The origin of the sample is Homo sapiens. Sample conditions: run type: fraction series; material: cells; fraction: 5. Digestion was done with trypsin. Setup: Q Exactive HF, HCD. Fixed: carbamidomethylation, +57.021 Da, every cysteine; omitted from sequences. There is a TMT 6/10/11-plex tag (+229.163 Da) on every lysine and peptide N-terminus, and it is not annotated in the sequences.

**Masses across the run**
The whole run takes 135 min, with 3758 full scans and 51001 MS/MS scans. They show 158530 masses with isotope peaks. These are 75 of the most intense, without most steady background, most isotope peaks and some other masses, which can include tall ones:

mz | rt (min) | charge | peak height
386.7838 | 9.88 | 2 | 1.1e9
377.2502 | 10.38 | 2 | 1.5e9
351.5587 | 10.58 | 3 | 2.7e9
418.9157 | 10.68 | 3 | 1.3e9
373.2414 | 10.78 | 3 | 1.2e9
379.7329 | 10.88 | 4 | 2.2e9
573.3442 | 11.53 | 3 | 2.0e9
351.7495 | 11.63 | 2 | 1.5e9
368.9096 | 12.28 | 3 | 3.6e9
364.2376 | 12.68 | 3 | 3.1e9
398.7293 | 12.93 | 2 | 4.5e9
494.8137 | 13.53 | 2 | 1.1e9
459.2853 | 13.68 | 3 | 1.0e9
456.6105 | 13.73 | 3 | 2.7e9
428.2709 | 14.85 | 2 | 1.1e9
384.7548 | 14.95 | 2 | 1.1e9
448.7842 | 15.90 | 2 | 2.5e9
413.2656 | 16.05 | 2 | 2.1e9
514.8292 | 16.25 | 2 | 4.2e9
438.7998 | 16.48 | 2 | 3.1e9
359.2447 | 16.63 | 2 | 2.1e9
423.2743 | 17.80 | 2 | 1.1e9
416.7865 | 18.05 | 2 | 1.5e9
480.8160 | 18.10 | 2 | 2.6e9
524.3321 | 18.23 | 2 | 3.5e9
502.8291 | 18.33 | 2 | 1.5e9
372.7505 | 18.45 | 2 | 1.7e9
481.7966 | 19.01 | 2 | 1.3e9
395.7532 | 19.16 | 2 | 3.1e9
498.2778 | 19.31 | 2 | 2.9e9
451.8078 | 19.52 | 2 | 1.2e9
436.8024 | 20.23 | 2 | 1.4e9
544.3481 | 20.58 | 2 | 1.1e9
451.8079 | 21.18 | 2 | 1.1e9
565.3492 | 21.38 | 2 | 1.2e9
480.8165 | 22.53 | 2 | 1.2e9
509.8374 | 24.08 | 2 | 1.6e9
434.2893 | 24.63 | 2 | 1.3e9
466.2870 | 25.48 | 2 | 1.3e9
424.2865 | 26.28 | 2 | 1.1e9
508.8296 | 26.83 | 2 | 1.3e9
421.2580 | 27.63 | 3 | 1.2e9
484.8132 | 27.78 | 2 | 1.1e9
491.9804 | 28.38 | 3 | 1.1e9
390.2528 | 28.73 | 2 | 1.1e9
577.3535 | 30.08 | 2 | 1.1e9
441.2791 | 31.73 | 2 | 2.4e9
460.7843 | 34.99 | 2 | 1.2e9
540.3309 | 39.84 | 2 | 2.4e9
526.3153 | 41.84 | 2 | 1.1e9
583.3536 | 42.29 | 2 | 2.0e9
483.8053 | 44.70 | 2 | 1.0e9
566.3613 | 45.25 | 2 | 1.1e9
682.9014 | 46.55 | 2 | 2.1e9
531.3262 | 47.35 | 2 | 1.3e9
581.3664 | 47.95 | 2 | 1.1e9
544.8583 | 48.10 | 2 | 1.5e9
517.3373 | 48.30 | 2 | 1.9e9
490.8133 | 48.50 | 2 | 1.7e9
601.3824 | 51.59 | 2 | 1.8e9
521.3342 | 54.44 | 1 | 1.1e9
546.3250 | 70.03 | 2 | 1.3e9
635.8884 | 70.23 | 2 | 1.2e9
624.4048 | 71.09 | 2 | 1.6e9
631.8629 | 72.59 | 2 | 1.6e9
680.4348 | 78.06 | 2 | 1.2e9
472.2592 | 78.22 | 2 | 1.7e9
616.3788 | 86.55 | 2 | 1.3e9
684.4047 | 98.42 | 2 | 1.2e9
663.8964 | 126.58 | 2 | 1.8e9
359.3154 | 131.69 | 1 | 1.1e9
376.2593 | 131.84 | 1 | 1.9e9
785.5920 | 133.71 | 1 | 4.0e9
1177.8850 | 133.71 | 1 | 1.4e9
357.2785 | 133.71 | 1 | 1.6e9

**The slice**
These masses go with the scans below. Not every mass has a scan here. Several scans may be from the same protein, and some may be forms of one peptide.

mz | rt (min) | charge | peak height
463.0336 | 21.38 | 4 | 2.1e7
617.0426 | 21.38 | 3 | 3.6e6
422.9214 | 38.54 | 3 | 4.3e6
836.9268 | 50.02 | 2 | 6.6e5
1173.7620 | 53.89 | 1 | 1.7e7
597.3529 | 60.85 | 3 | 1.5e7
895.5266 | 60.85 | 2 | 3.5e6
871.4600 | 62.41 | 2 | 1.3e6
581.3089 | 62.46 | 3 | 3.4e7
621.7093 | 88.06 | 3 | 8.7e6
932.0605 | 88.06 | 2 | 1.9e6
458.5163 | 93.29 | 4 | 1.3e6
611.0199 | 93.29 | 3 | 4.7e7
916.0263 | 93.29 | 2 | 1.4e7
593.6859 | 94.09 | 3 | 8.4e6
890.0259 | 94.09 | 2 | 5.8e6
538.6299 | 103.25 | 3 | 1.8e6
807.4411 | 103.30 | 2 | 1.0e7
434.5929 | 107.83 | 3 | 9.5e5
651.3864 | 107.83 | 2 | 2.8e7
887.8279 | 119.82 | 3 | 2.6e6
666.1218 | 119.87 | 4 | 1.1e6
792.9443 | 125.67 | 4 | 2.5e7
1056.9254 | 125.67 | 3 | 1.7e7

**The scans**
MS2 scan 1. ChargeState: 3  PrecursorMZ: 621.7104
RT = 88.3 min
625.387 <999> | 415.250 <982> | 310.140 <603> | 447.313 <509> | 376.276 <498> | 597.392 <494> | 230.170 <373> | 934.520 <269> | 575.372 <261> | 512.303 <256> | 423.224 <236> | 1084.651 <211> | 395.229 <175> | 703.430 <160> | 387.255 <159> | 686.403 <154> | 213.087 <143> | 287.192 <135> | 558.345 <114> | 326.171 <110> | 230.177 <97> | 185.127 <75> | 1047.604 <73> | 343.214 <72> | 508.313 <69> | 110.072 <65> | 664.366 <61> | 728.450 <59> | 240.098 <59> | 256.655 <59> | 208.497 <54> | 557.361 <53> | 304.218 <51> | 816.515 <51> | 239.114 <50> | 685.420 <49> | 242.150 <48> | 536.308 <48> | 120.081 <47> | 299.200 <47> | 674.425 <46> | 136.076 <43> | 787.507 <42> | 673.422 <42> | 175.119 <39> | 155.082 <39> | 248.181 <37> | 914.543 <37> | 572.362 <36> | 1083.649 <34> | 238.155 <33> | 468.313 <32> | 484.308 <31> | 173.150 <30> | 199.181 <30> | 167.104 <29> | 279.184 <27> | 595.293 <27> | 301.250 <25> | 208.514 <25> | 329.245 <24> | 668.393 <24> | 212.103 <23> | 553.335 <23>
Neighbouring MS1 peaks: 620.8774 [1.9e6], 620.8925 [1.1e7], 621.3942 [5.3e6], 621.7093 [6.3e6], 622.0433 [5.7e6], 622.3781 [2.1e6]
Match: GQPLPPDLLQQAK
Conf.: confident, 99%
Could also be: -
Protein: Multifunctional protein CAD (CAD, P27708)
Fragment annotation:
m/z 213.087: int. PD
m/z 230.170: tag ion
m/z 242.150: int. LQ
m/z 287.192: b1+
m/z 310.140: int. PPD
m/z 326.171: int. PDL
m/z 376.276: y1+
m/z 387.255: a2+
m/z 415.250: b2+
m/z 423.224: int. LPPD
m/z 447.313: y2+
m/z 484.308: a3+
m/z 512.303: b3+
m/z 536.308: int. PPDLL
m/z 557.361: y3-H2O+
m/z 558.345: y3-NH3+
m/z 575.372: y3+
m/z 597.392: a4+
m/z 625.387: b4+
m/z 664.366: int. PPDLLQ
m/z 685.420: y4-H2O+
m/z 686.403: y4-NH3+
m/z 703.430: y4+
m/z 816.515: y5+
m/z 934.520: b7+
m/z 1047.604: b8+

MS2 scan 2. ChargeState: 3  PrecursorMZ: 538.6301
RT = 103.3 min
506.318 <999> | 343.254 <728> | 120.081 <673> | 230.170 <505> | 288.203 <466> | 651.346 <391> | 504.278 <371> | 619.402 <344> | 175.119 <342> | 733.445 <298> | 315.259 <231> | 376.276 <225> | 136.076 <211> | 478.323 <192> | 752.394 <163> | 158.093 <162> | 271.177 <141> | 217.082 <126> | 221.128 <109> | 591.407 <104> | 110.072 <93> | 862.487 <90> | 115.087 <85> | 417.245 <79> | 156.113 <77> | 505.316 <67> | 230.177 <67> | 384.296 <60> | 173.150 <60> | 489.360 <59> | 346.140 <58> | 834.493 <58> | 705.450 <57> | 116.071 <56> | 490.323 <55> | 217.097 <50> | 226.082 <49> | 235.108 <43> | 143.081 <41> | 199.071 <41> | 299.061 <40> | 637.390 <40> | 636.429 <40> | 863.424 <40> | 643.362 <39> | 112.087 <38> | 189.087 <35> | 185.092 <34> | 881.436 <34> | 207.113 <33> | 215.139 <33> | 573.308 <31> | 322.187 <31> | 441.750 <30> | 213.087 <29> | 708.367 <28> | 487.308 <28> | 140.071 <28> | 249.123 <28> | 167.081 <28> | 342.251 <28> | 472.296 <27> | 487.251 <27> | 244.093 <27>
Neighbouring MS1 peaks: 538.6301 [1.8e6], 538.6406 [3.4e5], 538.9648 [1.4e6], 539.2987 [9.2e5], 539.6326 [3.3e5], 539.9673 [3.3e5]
Match: LYLNETFSELR
Conf.: confident, 99%
Could also be: -
Protein: Multifunctional protein CAD (CAD, P27708)
Fragment annotation:
m/z 112.087: imm(R-NH3)
m/z 120.081: imm(F)
m/z 136.076: imm(Y)
m/z 158.093: y1-NH3+
m/z 175.119: y1+
m/z 189.087: int. SE-CO
m/z 199.071: int. SE-H2O
m/z 207.113: int. FS-CO
m/z 217.082: int. SE
m/z 217.097: int. FS-H2O
m/z 221.128: int. TF-CO
m/z 226.082: int. NE-H2O
m/z 230.170: tag ion
m/z 235.108: int. FS
m/z 244.093: int. NE
m/z 249.123: int. TF
m/z 271.177: y2-NH3+
m/z 288.203: y2+
m/z 315.259: a1+
m/z 343.254: b1+
m/z 417.245: y3+
m/z 478.323: a2+
m/z 487.251: y4-NH3+
m/z 504.278: y4+
m/z 506.318: b2+
m/z 591.407: a3+
m/z 619.402: b3+
m/z 651.346: y5+
m/z 705.450: a4+
m/z 733.445: b4+
m/z 752.394: y6+
m/z 834.493: a5+
m/z 862.487: b5+
m/z 863.424: y7-H2O+
m/z 881.436: y7+

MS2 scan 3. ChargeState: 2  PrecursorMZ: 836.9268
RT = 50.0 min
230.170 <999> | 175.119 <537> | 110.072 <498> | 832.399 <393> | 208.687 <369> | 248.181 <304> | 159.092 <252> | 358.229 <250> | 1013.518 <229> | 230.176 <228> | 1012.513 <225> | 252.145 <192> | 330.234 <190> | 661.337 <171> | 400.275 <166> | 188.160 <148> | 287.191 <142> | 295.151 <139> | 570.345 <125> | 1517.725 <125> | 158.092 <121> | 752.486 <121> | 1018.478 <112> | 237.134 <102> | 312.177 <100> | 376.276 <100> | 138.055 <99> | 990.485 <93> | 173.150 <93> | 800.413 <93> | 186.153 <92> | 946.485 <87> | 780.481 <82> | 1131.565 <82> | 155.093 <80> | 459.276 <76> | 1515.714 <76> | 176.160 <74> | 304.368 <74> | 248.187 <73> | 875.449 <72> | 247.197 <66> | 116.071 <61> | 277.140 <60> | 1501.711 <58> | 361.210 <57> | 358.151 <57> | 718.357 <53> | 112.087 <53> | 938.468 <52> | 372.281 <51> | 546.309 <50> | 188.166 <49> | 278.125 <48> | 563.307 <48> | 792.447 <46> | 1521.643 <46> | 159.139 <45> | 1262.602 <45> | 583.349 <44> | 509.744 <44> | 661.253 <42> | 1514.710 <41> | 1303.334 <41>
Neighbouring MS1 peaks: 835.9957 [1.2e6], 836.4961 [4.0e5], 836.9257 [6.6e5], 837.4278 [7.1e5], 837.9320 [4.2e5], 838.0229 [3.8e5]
Match: QTSDGNWLMVHR
Conf.: confident, 99%
Could also be: -
Protein: Copine-3 (CPNE3, O75131)
Fragment annotation:
m/z 110.072: imm(H)
m/z 112.087: imm(R-NH3)
m/z 158.092: y1-NH3+
m/z 159.092: imm(W)
m/z 175.119: y1+
m/z 230.170: tag ion
m/z 295.151: y2-NH3+
m/z 312.177: y2+
m/z 330.234: a1+
m/z 358.151: int. GNW
m/z 358.229: b1+
m/z 459.276: b2+
m/z 546.309: b3+
m/z 661.337: b4+
m/z 718.357: b5+
m/z 832.399: b6+
m/z 938.468: y7-NH3+
m/z 990.485: a7+
m/z 1012.513: y8+
m/z 1013.518: y8+ isotope
m/z 1018.478: b7+
m/z 1131.565: b8+
m/z 1262.602: b9+

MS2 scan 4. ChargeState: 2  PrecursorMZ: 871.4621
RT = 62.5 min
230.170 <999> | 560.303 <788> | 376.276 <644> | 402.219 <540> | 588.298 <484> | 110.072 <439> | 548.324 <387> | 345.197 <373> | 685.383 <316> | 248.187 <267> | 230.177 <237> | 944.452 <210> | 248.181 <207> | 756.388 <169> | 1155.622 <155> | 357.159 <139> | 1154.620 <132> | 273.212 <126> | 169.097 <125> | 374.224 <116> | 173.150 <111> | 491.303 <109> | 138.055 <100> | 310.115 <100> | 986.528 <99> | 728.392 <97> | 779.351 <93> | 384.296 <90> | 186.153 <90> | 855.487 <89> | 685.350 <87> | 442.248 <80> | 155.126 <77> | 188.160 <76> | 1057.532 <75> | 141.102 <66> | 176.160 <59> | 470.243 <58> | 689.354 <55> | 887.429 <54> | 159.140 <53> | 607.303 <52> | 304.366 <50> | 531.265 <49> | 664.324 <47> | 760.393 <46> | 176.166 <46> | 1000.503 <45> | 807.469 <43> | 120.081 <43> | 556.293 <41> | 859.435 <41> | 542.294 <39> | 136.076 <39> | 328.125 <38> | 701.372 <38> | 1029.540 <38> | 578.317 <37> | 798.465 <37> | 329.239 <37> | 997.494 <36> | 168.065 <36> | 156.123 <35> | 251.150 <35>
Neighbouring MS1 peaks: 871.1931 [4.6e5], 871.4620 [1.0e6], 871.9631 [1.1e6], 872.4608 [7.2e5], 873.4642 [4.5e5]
Match: DGWPAMGIHGDK
Conf.: confident, 99%
Could also be: -
Protein: Probable ATP-dependent RNA helicase DDX5 (DDX5, P17844)
Fragment annotation:
m/z 110.072: imm(H)
m/z 141.102: int. PA-CO
m/z 169.097: int. PA
m/z 230.170: tag ion
m/z 251.150: int. IH
m/z 310.115: int. HGD
m/z 345.197: b1+
m/z 357.159: int. PAMG
m/z 374.224: a2+
m/z 376.276: y1+
m/z 402.219: b2+
m/z 470.243: int. PAMGI
m/z 491.303: y2+
m/z 548.324: y3+
m/z 560.303: a3+
m/z 588.298: b3+
m/z 607.303: int. PAMGIH
m/z 685.350: b4+
m/z 685.383: y4+
m/z 728.392: a5+
m/z 756.388: b5+
m/z 798.465: y5+
m/z 855.487: y6+
m/z 859.435: a6+
m/z 887.429: b6+
m/z 944.452: b7+
m/z 986.528: y7+
m/z 1029.540: a8+
m/z 1057.532: b8+
m/z 1154.620: y9+
m/z 1155.622: y9+ isotope

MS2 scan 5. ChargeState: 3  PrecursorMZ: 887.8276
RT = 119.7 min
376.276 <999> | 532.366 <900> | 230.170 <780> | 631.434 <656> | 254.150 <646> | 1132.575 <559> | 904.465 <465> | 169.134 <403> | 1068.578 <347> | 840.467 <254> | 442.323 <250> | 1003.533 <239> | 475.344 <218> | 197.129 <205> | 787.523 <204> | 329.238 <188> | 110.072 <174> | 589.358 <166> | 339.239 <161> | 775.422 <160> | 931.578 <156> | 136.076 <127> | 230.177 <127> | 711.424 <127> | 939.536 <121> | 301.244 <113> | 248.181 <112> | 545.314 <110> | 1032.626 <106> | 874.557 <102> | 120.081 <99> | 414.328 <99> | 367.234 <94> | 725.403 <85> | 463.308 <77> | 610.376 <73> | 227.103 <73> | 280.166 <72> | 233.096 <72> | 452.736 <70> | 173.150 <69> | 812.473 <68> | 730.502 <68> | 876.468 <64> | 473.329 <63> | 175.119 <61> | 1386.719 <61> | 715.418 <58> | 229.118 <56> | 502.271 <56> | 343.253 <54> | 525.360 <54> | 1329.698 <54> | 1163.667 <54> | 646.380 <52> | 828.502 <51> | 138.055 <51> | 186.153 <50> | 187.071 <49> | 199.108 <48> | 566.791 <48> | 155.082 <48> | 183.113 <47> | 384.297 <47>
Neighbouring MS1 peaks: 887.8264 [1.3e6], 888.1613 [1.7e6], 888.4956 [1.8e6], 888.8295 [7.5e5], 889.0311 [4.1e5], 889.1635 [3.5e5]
Match: VIM[+15.9949]GEEVEPVGLMTGSGVVGVK
Conf.: confident, 99%
Could also be: -
Protein: Multifunctional protein CAD (CAD, P27708)
Fragment annotation:
m/z 169.134: int. PV-CO
m/z 187.071: int. GE
m/z 197.129: int. PV
m/z 199.108: int. EP-CO
m/z 227.103: int. EP
m/z 229.118: int. EV
m/z 230.170: tag ion
m/z 233.096: int. MT
m/z 254.150: int. PVG
m/z 301.244: a1+
m/z 329.238: b1+
m/z 367.234: int. PVGL
m/z 376.276: y1+
m/z 414.328: a2+
m/z 442.323: b2+
m/z 475.344: y2+
m/z 525.360: b3-CH4SO+
m/z 532.366: y3+
m/z 589.358: b3+
m/z 631.434: y4+
m/z 646.380: b4+
m/z 711.424: b5-CH4SO+
m/z 730.502: y5+
m/z 775.422: b5+
m/z 787.523: y6+
m/z 840.467: b6-CH4SO+
m/z 874.557: y7+
m/z 876.468: a6+
m/z 904.465: b6+
m/z 931.578: y8+
m/z 939.536: b7-CH4SO+
m/z 1003.533: b7+
m/z 1032.626: y9+
m/z 1068.578: b8-CH4SO+
m/z 1132.575: b8+
m/z 1163.667: y10+

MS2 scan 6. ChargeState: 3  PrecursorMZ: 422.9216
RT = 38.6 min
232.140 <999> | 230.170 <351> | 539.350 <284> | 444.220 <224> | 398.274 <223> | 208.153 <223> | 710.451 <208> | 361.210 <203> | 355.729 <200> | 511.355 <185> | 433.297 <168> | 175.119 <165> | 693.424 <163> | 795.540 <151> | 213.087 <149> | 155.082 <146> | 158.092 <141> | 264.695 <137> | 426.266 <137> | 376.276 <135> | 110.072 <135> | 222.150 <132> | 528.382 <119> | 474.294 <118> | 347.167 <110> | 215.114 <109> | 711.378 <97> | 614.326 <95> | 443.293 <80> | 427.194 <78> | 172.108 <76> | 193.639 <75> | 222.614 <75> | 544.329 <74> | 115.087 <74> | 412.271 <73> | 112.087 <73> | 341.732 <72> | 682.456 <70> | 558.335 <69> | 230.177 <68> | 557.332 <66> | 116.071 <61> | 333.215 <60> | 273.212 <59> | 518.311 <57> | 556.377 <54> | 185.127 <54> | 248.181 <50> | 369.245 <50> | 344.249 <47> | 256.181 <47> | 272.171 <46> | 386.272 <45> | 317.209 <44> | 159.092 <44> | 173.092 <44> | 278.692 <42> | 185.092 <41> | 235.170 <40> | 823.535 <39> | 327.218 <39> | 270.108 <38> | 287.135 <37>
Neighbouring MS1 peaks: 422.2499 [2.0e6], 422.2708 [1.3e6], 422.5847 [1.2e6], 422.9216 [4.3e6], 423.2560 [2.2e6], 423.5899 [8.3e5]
Match: RGIPGLPDGR
Conf.: confident, 99%
Could also be: -
Protein: Multifunctional protein CAD (CAD, P27708)
Fragment annotation:
m/z 112.087: imm(R-NH3)
m/z 155.082: int. PG
m/z 158.092: y1-NH3+
m/z 175.119: y1+
m/z 185.092: int. PD-CO
m/z 193.639: b1++
m/z 213.087: int. PD
m/z 215.114: y2-NH3+
m/z 222.150: b2++
m/z 222.614: y4++
m/z 230.170: tag ion
m/z 232.140: y2+
m/z 270.108: int. PDG
m/z 278.692: b3++
m/z 327.218: b4++
m/z 347.167: y3+
m/z 355.729: b5++
m/z 386.272: b1+
m/z 412.271: b6++
m/z 426.266: b2-NH3+
m/z 427.194: y4-NH3+
m/z 443.293: b2+
m/z 444.220: y4+
m/z 518.311: b8++
m/z 528.382: a3+
m/z 539.350: b3-NH3+
m/z 556.377: b3+
m/z 614.326: y6+
m/z 682.456: a5+
m/z 693.424: b5-NH3+
m/z 710.451: b5+
m/z 711.378: y7+
m/z 795.540: a6+
m/z 823.535: b6+

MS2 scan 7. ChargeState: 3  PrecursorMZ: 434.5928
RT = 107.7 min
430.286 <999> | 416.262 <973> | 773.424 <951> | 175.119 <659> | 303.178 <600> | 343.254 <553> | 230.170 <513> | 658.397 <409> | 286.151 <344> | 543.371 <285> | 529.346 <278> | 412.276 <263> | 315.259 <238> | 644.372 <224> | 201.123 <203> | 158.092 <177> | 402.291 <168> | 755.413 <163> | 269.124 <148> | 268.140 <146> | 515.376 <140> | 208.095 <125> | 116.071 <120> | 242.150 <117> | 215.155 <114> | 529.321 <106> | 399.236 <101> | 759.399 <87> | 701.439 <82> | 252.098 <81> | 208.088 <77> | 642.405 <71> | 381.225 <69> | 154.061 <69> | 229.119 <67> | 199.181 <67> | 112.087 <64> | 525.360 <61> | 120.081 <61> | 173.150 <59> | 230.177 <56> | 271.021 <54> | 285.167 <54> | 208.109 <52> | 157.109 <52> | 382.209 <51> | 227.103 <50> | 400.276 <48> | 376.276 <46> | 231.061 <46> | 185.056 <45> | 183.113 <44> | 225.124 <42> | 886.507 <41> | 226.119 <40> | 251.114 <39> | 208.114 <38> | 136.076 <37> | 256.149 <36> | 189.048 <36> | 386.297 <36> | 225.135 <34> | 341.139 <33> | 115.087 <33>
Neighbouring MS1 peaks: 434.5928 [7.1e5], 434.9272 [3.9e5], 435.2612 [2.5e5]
Match: LSLDDLLQR
Conf.: confident, 99%
Could also be: -
Protein: Multifunctional protein CAD (CAD, P27708)
Fragment annotation:
m/z 112.087: imm(R-NH3)
m/z 157.109: y1-H2O+
m/z 158.092: y1-NH3+
m/z 175.119: y1+
m/z 183.113: int. SL-H2O
m/z 201.123: int. SL
m/z 229.119: int. LD
m/z 230.170: tag ion
m/z 231.061: int. DD
m/z 242.150: int. LQ
m/z 285.167: y2-H2O+
m/z 286.151: y2-NH3+
m/z 303.178: y2+
m/z 315.259: a1+
m/z 343.254: b1+
m/z 399.236: y3-NH3+
m/z 402.291: a2+
m/z 412.276: b2-H2O+
m/z 416.262: y3+
m/z 430.286: b2+
m/z 515.376: a3+
m/z 525.360: b3-H2O+
m/z 529.346: y4+
m/z 543.371: b3+
m/z 644.372: y5+
m/z 658.397: b4+
m/z 755.413: b5-H2O+
m/z 759.399: y6+
m/z 773.424: b5+
m/z 886.507: b6+

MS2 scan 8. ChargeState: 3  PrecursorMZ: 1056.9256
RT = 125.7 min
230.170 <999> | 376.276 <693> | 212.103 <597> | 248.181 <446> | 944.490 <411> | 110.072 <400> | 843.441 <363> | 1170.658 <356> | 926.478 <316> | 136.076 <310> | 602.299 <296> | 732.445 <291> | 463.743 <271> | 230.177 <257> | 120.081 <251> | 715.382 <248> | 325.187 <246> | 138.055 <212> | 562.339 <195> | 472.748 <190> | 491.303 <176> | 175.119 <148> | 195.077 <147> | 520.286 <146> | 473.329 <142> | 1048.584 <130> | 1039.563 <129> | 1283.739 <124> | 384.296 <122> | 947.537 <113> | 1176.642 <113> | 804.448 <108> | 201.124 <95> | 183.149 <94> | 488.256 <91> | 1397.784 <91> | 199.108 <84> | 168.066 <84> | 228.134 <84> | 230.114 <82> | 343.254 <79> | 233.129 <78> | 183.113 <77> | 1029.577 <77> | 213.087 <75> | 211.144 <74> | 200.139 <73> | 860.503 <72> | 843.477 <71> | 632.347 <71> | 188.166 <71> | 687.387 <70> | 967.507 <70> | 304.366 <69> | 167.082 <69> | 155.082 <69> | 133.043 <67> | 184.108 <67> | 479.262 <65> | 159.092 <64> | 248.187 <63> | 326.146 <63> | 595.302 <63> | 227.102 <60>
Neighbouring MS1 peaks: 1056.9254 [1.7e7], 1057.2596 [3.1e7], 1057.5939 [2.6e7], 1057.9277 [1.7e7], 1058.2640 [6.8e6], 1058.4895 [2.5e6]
Match: EENIQTLLINPNIATVQTSQGLADK
Conf.: confident, 99%
Could also be: -
Protein: Multifunctional protein CAD (CAD, P27708)
Fragment annotation:
m/z 230.170: tag ion
m/z 325.187: int. INP
m/z 326.146: int. NPN
m/z 376.276: y1+
m/z 488.256: b2+
m/z 491.303: y2+
m/z 562.339: y3+
m/z 602.299: b3+
m/z 687.387: a4+
m/z 715.382: b4+
m/z 732.445: y5+
m/z 843.441: b5+
m/z 843.477: y6-NH3+
m/z 860.503: y6+
m/z 926.478: b6-H2O+
m/z 944.490: b6+
m/z 947.537: y7+
m/z 1039.563: b7-H2O+
m/z 1048.584: y8+
m/z 1170.658: b8+
m/z 1176.642: y9+
m/z 1283.739: b9+
m/z 1397.784: b10+

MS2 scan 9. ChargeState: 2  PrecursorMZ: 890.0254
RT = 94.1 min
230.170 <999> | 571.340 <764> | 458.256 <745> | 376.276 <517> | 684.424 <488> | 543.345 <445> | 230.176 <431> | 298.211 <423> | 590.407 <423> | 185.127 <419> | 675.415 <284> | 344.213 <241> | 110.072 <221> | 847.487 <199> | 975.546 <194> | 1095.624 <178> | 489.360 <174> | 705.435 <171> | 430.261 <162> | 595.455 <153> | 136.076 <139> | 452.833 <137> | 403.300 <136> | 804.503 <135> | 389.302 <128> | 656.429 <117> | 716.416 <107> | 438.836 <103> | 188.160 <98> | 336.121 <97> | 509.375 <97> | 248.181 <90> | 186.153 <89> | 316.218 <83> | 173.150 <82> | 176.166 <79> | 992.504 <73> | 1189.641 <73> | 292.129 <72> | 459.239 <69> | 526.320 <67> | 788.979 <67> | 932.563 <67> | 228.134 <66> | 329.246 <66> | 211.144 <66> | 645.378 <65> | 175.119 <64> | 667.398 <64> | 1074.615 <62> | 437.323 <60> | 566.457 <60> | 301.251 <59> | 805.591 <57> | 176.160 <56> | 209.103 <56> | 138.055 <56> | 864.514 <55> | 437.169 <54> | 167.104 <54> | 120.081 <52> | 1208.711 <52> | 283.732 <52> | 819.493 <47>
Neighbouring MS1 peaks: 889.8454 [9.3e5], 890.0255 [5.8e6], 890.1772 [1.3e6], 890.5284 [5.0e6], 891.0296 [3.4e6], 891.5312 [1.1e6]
Match: NNLIYQVDTLK
Conf.: confident, 99%
Could also be: -
Protein: Leucine-rich repeat flightless-interacting protein 2 (LRRFIP2, Q9Y608)
Fragment annotation:
m/z 136.076: imm(Y)
m/z 228.134: int. NL
m/z 230.170: tag ion
m/z 292.129: int. YQ
m/z 316.218: a1+
m/z 344.213: b1+
m/z 376.276: y1+
m/z 430.261: a2+
m/z 458.256: b2+
m/z 489.360: y2+
m/z 543.345: a3+
m/z 571.340: b3+
m/z 590.407: y3+
m/z 656.429: a4+
m/z 667.398: b4-NH3+
m/z 684.424: b4+
m/z 705.435: y4+
m/z 804.503: y5+
m/z 819.493: a5+
m/z 847.487: b5+
m/z 932.563: y6+
m/z 975.546: b6+
m/z 1074.615: b7+
m/z 1095.624: y7+
m/z 1189.641: b8+
m/z 1208.711: y8+

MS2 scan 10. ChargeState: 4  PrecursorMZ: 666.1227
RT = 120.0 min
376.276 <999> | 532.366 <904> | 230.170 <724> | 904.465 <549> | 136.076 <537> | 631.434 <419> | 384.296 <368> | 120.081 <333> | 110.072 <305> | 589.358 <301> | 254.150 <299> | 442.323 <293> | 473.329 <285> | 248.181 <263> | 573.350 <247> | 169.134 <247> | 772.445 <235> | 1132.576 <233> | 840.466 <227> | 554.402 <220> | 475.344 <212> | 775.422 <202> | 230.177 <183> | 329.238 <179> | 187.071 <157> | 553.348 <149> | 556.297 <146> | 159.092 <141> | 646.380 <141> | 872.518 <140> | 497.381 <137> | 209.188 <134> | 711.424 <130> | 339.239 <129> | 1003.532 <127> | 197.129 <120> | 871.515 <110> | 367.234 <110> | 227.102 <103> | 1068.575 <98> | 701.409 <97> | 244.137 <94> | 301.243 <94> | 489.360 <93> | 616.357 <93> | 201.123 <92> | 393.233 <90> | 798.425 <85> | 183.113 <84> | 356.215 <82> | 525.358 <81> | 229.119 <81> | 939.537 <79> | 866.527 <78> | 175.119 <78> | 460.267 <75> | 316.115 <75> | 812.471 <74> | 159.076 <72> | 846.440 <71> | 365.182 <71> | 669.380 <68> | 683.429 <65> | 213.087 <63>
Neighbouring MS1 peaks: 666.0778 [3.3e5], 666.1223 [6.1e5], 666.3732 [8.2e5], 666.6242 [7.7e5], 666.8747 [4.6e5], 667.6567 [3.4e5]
Same neutral mass as scan 5, at another charge and at about the same time. Recurring here: scan 5's b5+, b6+, b7+, b8+, y1+, y2+, y3+ and y4+.
Match: VIM[+15.9949]GEEVEPVGLMTGSGVVGVK
Conf.: confident, 99%
Could also be: -
Protein: Multifunctional protein CAD (CAD, P27708)
Fragment annotation:
m/z 230.170: tag ion
m/z 254.150: int. PVG
m/z 301.243: a1+
m/z 316.115: int. GEE
m/z 329.238: b1+
m/z 367.234: int. PVGL
m/z 376.276: y1+
m/z 442.323: b2+
m/z 475.344: y2+
m/z 525.358: b3-CH4SO+
m/z 532.366: y3+
m/z 589.358: b3+
m/z 631.434: y4+
m/z 646.380: b4+
m/z 711.424: b5-CH4SO+
m/z 775.422: b5+
m/z 840.466: b6-CH4SO+
m/z 904.465: b6+
m/z 939.537: b7-CH4SO+
m/z 1003.532: b7+
m/z 1068.575: b8-CH4SO+
m/z 1132.576: b8+

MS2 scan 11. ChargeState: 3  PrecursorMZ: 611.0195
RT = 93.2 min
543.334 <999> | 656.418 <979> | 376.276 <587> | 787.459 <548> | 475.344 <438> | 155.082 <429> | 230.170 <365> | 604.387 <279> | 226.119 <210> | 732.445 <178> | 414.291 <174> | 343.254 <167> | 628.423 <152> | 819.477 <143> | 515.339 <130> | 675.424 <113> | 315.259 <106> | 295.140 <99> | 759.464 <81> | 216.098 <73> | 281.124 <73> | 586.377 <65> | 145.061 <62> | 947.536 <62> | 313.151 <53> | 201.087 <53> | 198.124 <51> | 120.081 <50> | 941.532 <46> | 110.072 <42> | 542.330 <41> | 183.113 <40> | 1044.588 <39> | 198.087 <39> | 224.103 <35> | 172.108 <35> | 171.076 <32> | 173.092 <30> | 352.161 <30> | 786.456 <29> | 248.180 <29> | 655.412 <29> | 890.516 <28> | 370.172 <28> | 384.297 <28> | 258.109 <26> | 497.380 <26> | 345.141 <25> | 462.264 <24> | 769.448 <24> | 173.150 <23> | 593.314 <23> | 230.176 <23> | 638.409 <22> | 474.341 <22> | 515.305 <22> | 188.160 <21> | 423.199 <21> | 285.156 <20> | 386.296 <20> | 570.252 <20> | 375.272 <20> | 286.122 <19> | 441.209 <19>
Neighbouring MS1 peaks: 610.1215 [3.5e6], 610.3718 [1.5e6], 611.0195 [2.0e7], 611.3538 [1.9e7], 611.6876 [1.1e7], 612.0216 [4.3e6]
Match: IAELMPGASGAEVK
Conf.: confident, 99%
Could also be: -
Protein: 26S proteasome regulatory subunit 8 (PSMC5, P62195)
Fragment annotation:
m/z 145.061: int. SG
m/z 155.082: int. PG
m/z 173.092: int. AE-CO
m/z 198.087: int. GAS-H2O
m/z 201.087: int. AE
m/z 216.098: int. GAS
m/z 226.119: int. PGA
m/z 230.170: tag ion
m/z 258.109: int. GAE
m/z 286.122: int. MPG
m/z 313.151: int. PGAS
m/z 315.259: a1+
m/z 343.254: b1+
m/z 345.141: int. SGAE
m/z 370.172: int. PGASG
m/z 376.276: y1+
m/z 386.296: a2+
m/z 414.291: b2+
m/z 441.209: int. PGASGA
m/z 475.344: y2+
m/z 515.339: a3+
m/z 543.334: b3+
m/z 586.377: y3-H2O+
m/z 604.387: y3+
m/z 628.423: a4+
m/z 638.409: b4-H2O+
m/z 656.418: b4+
m/z 675.424: y4+
m/z 732.445: y5+
m/z 759.464: a5+
m/z 769.448: b5-H2O+
m/z 787.459: b5+
m/z 819.477: y6+
m/z 890.516: y7+
m/z 941.532: b7+
m/z 947.536: y8+
m/z 1044.588: y9+

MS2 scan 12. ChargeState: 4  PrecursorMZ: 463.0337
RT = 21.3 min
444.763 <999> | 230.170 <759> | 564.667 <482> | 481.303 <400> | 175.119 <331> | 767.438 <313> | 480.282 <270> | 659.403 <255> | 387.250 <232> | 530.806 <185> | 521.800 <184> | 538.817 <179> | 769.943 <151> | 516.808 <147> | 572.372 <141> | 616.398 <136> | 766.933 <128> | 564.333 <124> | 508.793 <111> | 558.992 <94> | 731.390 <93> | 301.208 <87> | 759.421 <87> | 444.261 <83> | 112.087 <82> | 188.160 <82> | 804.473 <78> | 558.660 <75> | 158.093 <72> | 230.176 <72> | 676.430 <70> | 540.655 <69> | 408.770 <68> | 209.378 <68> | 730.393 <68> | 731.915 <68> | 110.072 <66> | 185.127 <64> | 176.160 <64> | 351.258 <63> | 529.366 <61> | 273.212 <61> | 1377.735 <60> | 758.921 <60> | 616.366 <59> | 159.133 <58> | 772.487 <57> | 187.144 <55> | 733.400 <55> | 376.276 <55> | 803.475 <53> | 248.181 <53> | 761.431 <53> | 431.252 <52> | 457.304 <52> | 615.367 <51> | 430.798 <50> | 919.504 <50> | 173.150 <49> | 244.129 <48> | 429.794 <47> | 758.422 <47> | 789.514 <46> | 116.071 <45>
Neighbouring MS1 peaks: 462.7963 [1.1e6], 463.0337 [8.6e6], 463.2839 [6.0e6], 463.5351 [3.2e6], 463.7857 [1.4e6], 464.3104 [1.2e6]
Match: AKDDATLSGKR
Conf.: confident, 99%
Could also be: -
Protein: 28 kDa heat- and acid-stable phosphoprotein (PDAP1, Q13442)
Fragment annotation:
m/z 112.087: imm(R-NH3)
m/z 158.093: y1-NH3+
m/z 175.119: y1+
m/z 230.170: tag ion
m/z 273.212: a1+
m/z 301.208: b1+
m/z 387.250: b3++
m/z 444.763: b4++
m/z 480.282: b5++
m/z 481.303: y7++
m/z 521.800: b6-H2O++
m/z 530.806: b6++
m/z 538.817: y8++
m/z 572.372: y3-NH3+
m/z 659.403: y4-NH3+
m/z 676.430: y4+
m/z 772.487: y5-NH3+
m/z 789.514: y5+

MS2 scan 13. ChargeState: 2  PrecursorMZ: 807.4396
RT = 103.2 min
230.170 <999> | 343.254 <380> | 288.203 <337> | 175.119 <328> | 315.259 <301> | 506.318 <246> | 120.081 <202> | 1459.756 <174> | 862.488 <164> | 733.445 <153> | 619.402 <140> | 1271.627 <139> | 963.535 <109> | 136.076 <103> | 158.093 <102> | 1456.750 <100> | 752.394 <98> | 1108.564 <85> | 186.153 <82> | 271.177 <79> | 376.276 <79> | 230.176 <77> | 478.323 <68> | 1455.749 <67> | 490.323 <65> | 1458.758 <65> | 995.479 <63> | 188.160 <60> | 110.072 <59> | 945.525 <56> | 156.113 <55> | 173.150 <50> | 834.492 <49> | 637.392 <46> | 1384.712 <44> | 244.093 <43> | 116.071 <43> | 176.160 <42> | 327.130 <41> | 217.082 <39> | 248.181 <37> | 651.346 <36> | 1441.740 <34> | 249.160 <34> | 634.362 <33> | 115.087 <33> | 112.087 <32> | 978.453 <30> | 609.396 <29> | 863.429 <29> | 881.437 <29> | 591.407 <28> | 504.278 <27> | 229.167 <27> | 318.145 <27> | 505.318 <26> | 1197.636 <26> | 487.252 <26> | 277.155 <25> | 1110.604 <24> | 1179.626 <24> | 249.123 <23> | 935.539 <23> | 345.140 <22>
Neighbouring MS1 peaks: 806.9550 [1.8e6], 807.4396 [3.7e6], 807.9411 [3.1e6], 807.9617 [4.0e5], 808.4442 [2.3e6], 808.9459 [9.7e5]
Same neutral mass as scan 2, at another charge and at about the same time. Recurring here: that scan's b4+, b5+, y1+, y2+, y4+, y5+, y6+ and y7+.
Match: LYLNETFSELR
Conf.: confident, 99%
Could also be: -
Protein: Multifunctional protein CAD (CAD, P27708)
Fragment annotation:
m/z 112.087: imm(R-NH3)
m/z 120.081: imm(F)
m/z 136.076: imm(Y)
m/z 158.093: y1-NH3+
m/z 175.119: y1+
m/z 217.082: int. SE
m/z 230.170: tag ion
m/z 244.093: int. NE
m/z 249.123: int. TF
m/z 249.160: int. YL-CO
m/z 271.177: y2-NH3+
m/z 277.155: int. YL
m/z 288.203: y2+
m/z 315.259: a1+
m/z 327.130: int. NET-H2O
m/z 343.254: b1+
m/z 345.140: int. NET
m/z 478.323: a2+
m/z 487.252: y4-NH3+
m/z 504.278: y4+
m/z 506.318: b2+
m/z 591.407: a3+
m/z 619.402: b3+
m/z 651.346: y5+
m/z 733.445: b4+
m/z 752.394: y6+
m/z 834.492: a5+
m/z 862.488: b5+
m/z 863.429: y7-H2O+
m/z 881.437: y7+
m/z 935.539: a6+
m/z 945.525: b6-H2O+
m/z 963.535: b6+
m/z 978.453: y8-NH3+
m/z 995.479: y8+
m/z 1108.564: y9+
m/z 1110.604: b7+
m/z 1179.626: b8-H2O+
m/z 1197.636: b8+
m/z 1271.627: y10+

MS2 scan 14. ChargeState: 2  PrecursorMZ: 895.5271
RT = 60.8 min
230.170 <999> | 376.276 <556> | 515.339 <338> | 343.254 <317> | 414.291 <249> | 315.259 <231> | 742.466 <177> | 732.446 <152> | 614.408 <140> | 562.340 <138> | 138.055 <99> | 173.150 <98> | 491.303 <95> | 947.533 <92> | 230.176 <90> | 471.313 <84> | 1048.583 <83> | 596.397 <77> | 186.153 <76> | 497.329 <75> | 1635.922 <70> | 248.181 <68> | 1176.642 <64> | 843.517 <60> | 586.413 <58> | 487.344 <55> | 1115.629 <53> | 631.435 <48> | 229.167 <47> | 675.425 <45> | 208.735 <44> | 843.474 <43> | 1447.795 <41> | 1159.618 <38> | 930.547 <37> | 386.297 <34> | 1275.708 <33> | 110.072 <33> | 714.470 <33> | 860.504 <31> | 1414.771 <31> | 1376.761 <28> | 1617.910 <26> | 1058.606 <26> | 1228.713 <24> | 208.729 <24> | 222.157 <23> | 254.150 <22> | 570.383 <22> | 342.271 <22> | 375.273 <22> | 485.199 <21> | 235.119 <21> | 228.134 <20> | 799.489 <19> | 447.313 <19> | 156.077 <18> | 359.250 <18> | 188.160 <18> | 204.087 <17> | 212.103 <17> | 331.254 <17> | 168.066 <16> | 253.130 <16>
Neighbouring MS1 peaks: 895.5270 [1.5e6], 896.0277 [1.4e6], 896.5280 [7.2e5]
Against scan 8, this peptide measures about 1378.72 Da lighter. The peaks in common include scan 8's y1+, y2+, y3+, y5+, y6+, y7+, y8+ and y9+.
Match: IATVQTSQGLADK
Conf.: confident, 99%
Could also be: -
Protein: Multifunctional protein CAD (CAD, P27708)
Fragment annotation:
m/z 228.134: int. VQ
m/z 230.170: tag ion
m/z 315.259: a1+
m/z 343.254: b1+
m/z 359.250: y1-NH3+
m/z 376.276: y1+
m/z 386.297: a2+
m/z 414.291: b2+
m/z 487.344: a3+
m/z 491.303: y2+
m/z 497.329: b3-H2O+
m/z 515.339: b3+
m/z 562.340: y3+
m/z 586.413: a4+
m/z 596.397: b4-H2O+
m/z 614.408: b4+
m/z 675.425: y4+
m/z 714.470: a5+
m/z 732.446: y5+
m/z 742.466: b5+
m/z 843.474: y6-NH3+
m/z 843.517: b6+
m/z 860.504: y6+
m/z 930.547: b7+
m/z 947.533: y7+
m/z 1048.583: y8+
m/z 1058.606: b8+
m/z 1115.629: b9+
m/z 1159.618: y9-NH3+
m/z 1176.642: y9+
m/z 1228.713: b10+
m/z 1275.708: y10+
m/z 1376.761: y11+
m/z 1414.771: b12+
m/z 1447.795: y12+

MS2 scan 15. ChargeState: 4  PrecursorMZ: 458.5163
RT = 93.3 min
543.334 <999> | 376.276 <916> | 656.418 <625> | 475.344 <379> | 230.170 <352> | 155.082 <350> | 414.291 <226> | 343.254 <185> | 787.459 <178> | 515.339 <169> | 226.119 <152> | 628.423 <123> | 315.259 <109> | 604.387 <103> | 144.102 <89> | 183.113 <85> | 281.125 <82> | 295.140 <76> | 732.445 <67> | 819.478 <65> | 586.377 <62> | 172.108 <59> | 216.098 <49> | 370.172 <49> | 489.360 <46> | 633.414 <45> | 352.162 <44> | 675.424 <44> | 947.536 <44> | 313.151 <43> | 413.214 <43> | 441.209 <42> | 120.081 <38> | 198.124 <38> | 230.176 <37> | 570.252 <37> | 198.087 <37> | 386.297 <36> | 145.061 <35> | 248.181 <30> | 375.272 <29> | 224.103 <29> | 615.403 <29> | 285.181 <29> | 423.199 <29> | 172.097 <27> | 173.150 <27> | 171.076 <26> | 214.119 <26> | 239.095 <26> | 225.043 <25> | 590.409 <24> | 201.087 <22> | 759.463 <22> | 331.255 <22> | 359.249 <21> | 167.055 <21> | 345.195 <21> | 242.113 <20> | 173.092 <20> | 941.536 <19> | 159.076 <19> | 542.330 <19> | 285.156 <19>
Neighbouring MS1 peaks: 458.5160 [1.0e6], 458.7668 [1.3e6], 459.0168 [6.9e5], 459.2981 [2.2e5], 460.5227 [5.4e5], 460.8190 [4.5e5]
The same neutral mass as scan 11, at another charge and at about the same time. Shared peaks include that scan's b7+, y1+, y2+, y3+, y4+, y5+, y6+ and y8+.
Match: IAELMPGASGAEVK
Conf.: confident, 99%
Could also be: -
Protein: 26S proteasome regulatory subunit 8 (PSMC5, P62195)
Fragment annotation:
m/z 145.061: int. SG
m/z 155.082: int. PG
m/z 159.076: int. AS
m/z 173.092: int. AE-CO
m/z 198.087: int. GAS-H2O
m/z 201.087: int. AE
m/z 216.098: int. GAS
m/z 226.119: int. PGA
m/z 230.170: tag ion
m/z 313.151: int. PGAS
m/z 315.259: a1+
m/z 343.254: b1+
m/z 359.249: y1-NH3+
m/z 370.172: int. PGASG
m/z 376.276: y1+
m/z 386.297: a2+
m/z 414.291: b2+
m/z 441.209: int. PGASGA
m/z 475.344: y2+
m/z 515.339: a3+
m/z 543.334: b3+
m/z 586.377: y3-H2O+
m/z 604.387: y3+
m/z 628.423: a4+
m/z 656.418: b4+
m/z 675.424: y4+
m/z 732.445: y5+
m/z 759.463: a5+
m/z 787.459: b5+
m/z 819.478: y6+
m/z 941.536: b7+
m/z 947.536: y8+

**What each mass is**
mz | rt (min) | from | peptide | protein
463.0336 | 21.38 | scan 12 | AKDDATLSGKR | PDAP1
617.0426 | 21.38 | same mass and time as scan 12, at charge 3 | AKDDATLSGKR | PDAP1
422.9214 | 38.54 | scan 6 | RGIPGLPDGR | CAD
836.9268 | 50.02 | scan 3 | QTSDGNWLMVHR | CPNE3
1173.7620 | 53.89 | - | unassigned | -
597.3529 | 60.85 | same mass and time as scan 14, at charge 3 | IATVQTSQGLADK | CAD
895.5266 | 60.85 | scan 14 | IATVQTSQGLADK | CAD
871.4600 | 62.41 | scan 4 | DGWPAMGIHGDK | DDX5
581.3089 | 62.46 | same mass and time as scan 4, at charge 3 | DGWPAMGIHGDK | DDX5
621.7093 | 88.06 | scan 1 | GQPLPPDLLQQAK | CAD
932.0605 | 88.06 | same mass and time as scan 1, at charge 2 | GQPLPPDLLQQAK | CAD
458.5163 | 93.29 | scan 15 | IAELMPGASGAEVK | PSMC5
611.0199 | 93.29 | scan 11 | IAELMPGASGAEVK | PSMC5
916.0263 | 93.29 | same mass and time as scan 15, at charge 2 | IAELMPGASGAEVK | PSMC5
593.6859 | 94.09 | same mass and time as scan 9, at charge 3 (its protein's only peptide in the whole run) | NNLIYQVDTLK | LRRFIP2 (rests on one peptide)
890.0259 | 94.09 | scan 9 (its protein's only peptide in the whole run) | NNLIYQVDTLK | LRRFIP2 (rests on one peptide)
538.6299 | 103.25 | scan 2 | LYLNETFSELR | CAD
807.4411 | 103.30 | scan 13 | LYLNETFSELR | CAD
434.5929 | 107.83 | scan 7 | LSLDDLLQR | CAD
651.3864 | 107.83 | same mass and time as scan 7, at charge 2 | LSLDDLLQR | CAD
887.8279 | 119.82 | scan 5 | VIM[+15.9949]GEEVEPVGLMTGSGVVGVK | CAD
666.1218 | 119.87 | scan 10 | VIM[+15.9949]GEEVEPVGLMTGSGVVGVK | CAD
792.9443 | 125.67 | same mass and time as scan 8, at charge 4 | EENIQTLLINPNIATVQTSQGLADK | CAD
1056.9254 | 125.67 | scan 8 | EENIQTLLINPNIATVQTSQGLADK | CAD

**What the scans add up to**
- Scans 1, 2, 5, 6, 7, 8, 10, 13 and 14: 7 peptides of Multifunctional protein CAD (CAD, P27708). These scans cover residues 425-449, 855-867, 1241-1262, 1557-1567, 1723-1731 and 1839-1848 of its 2225 residues.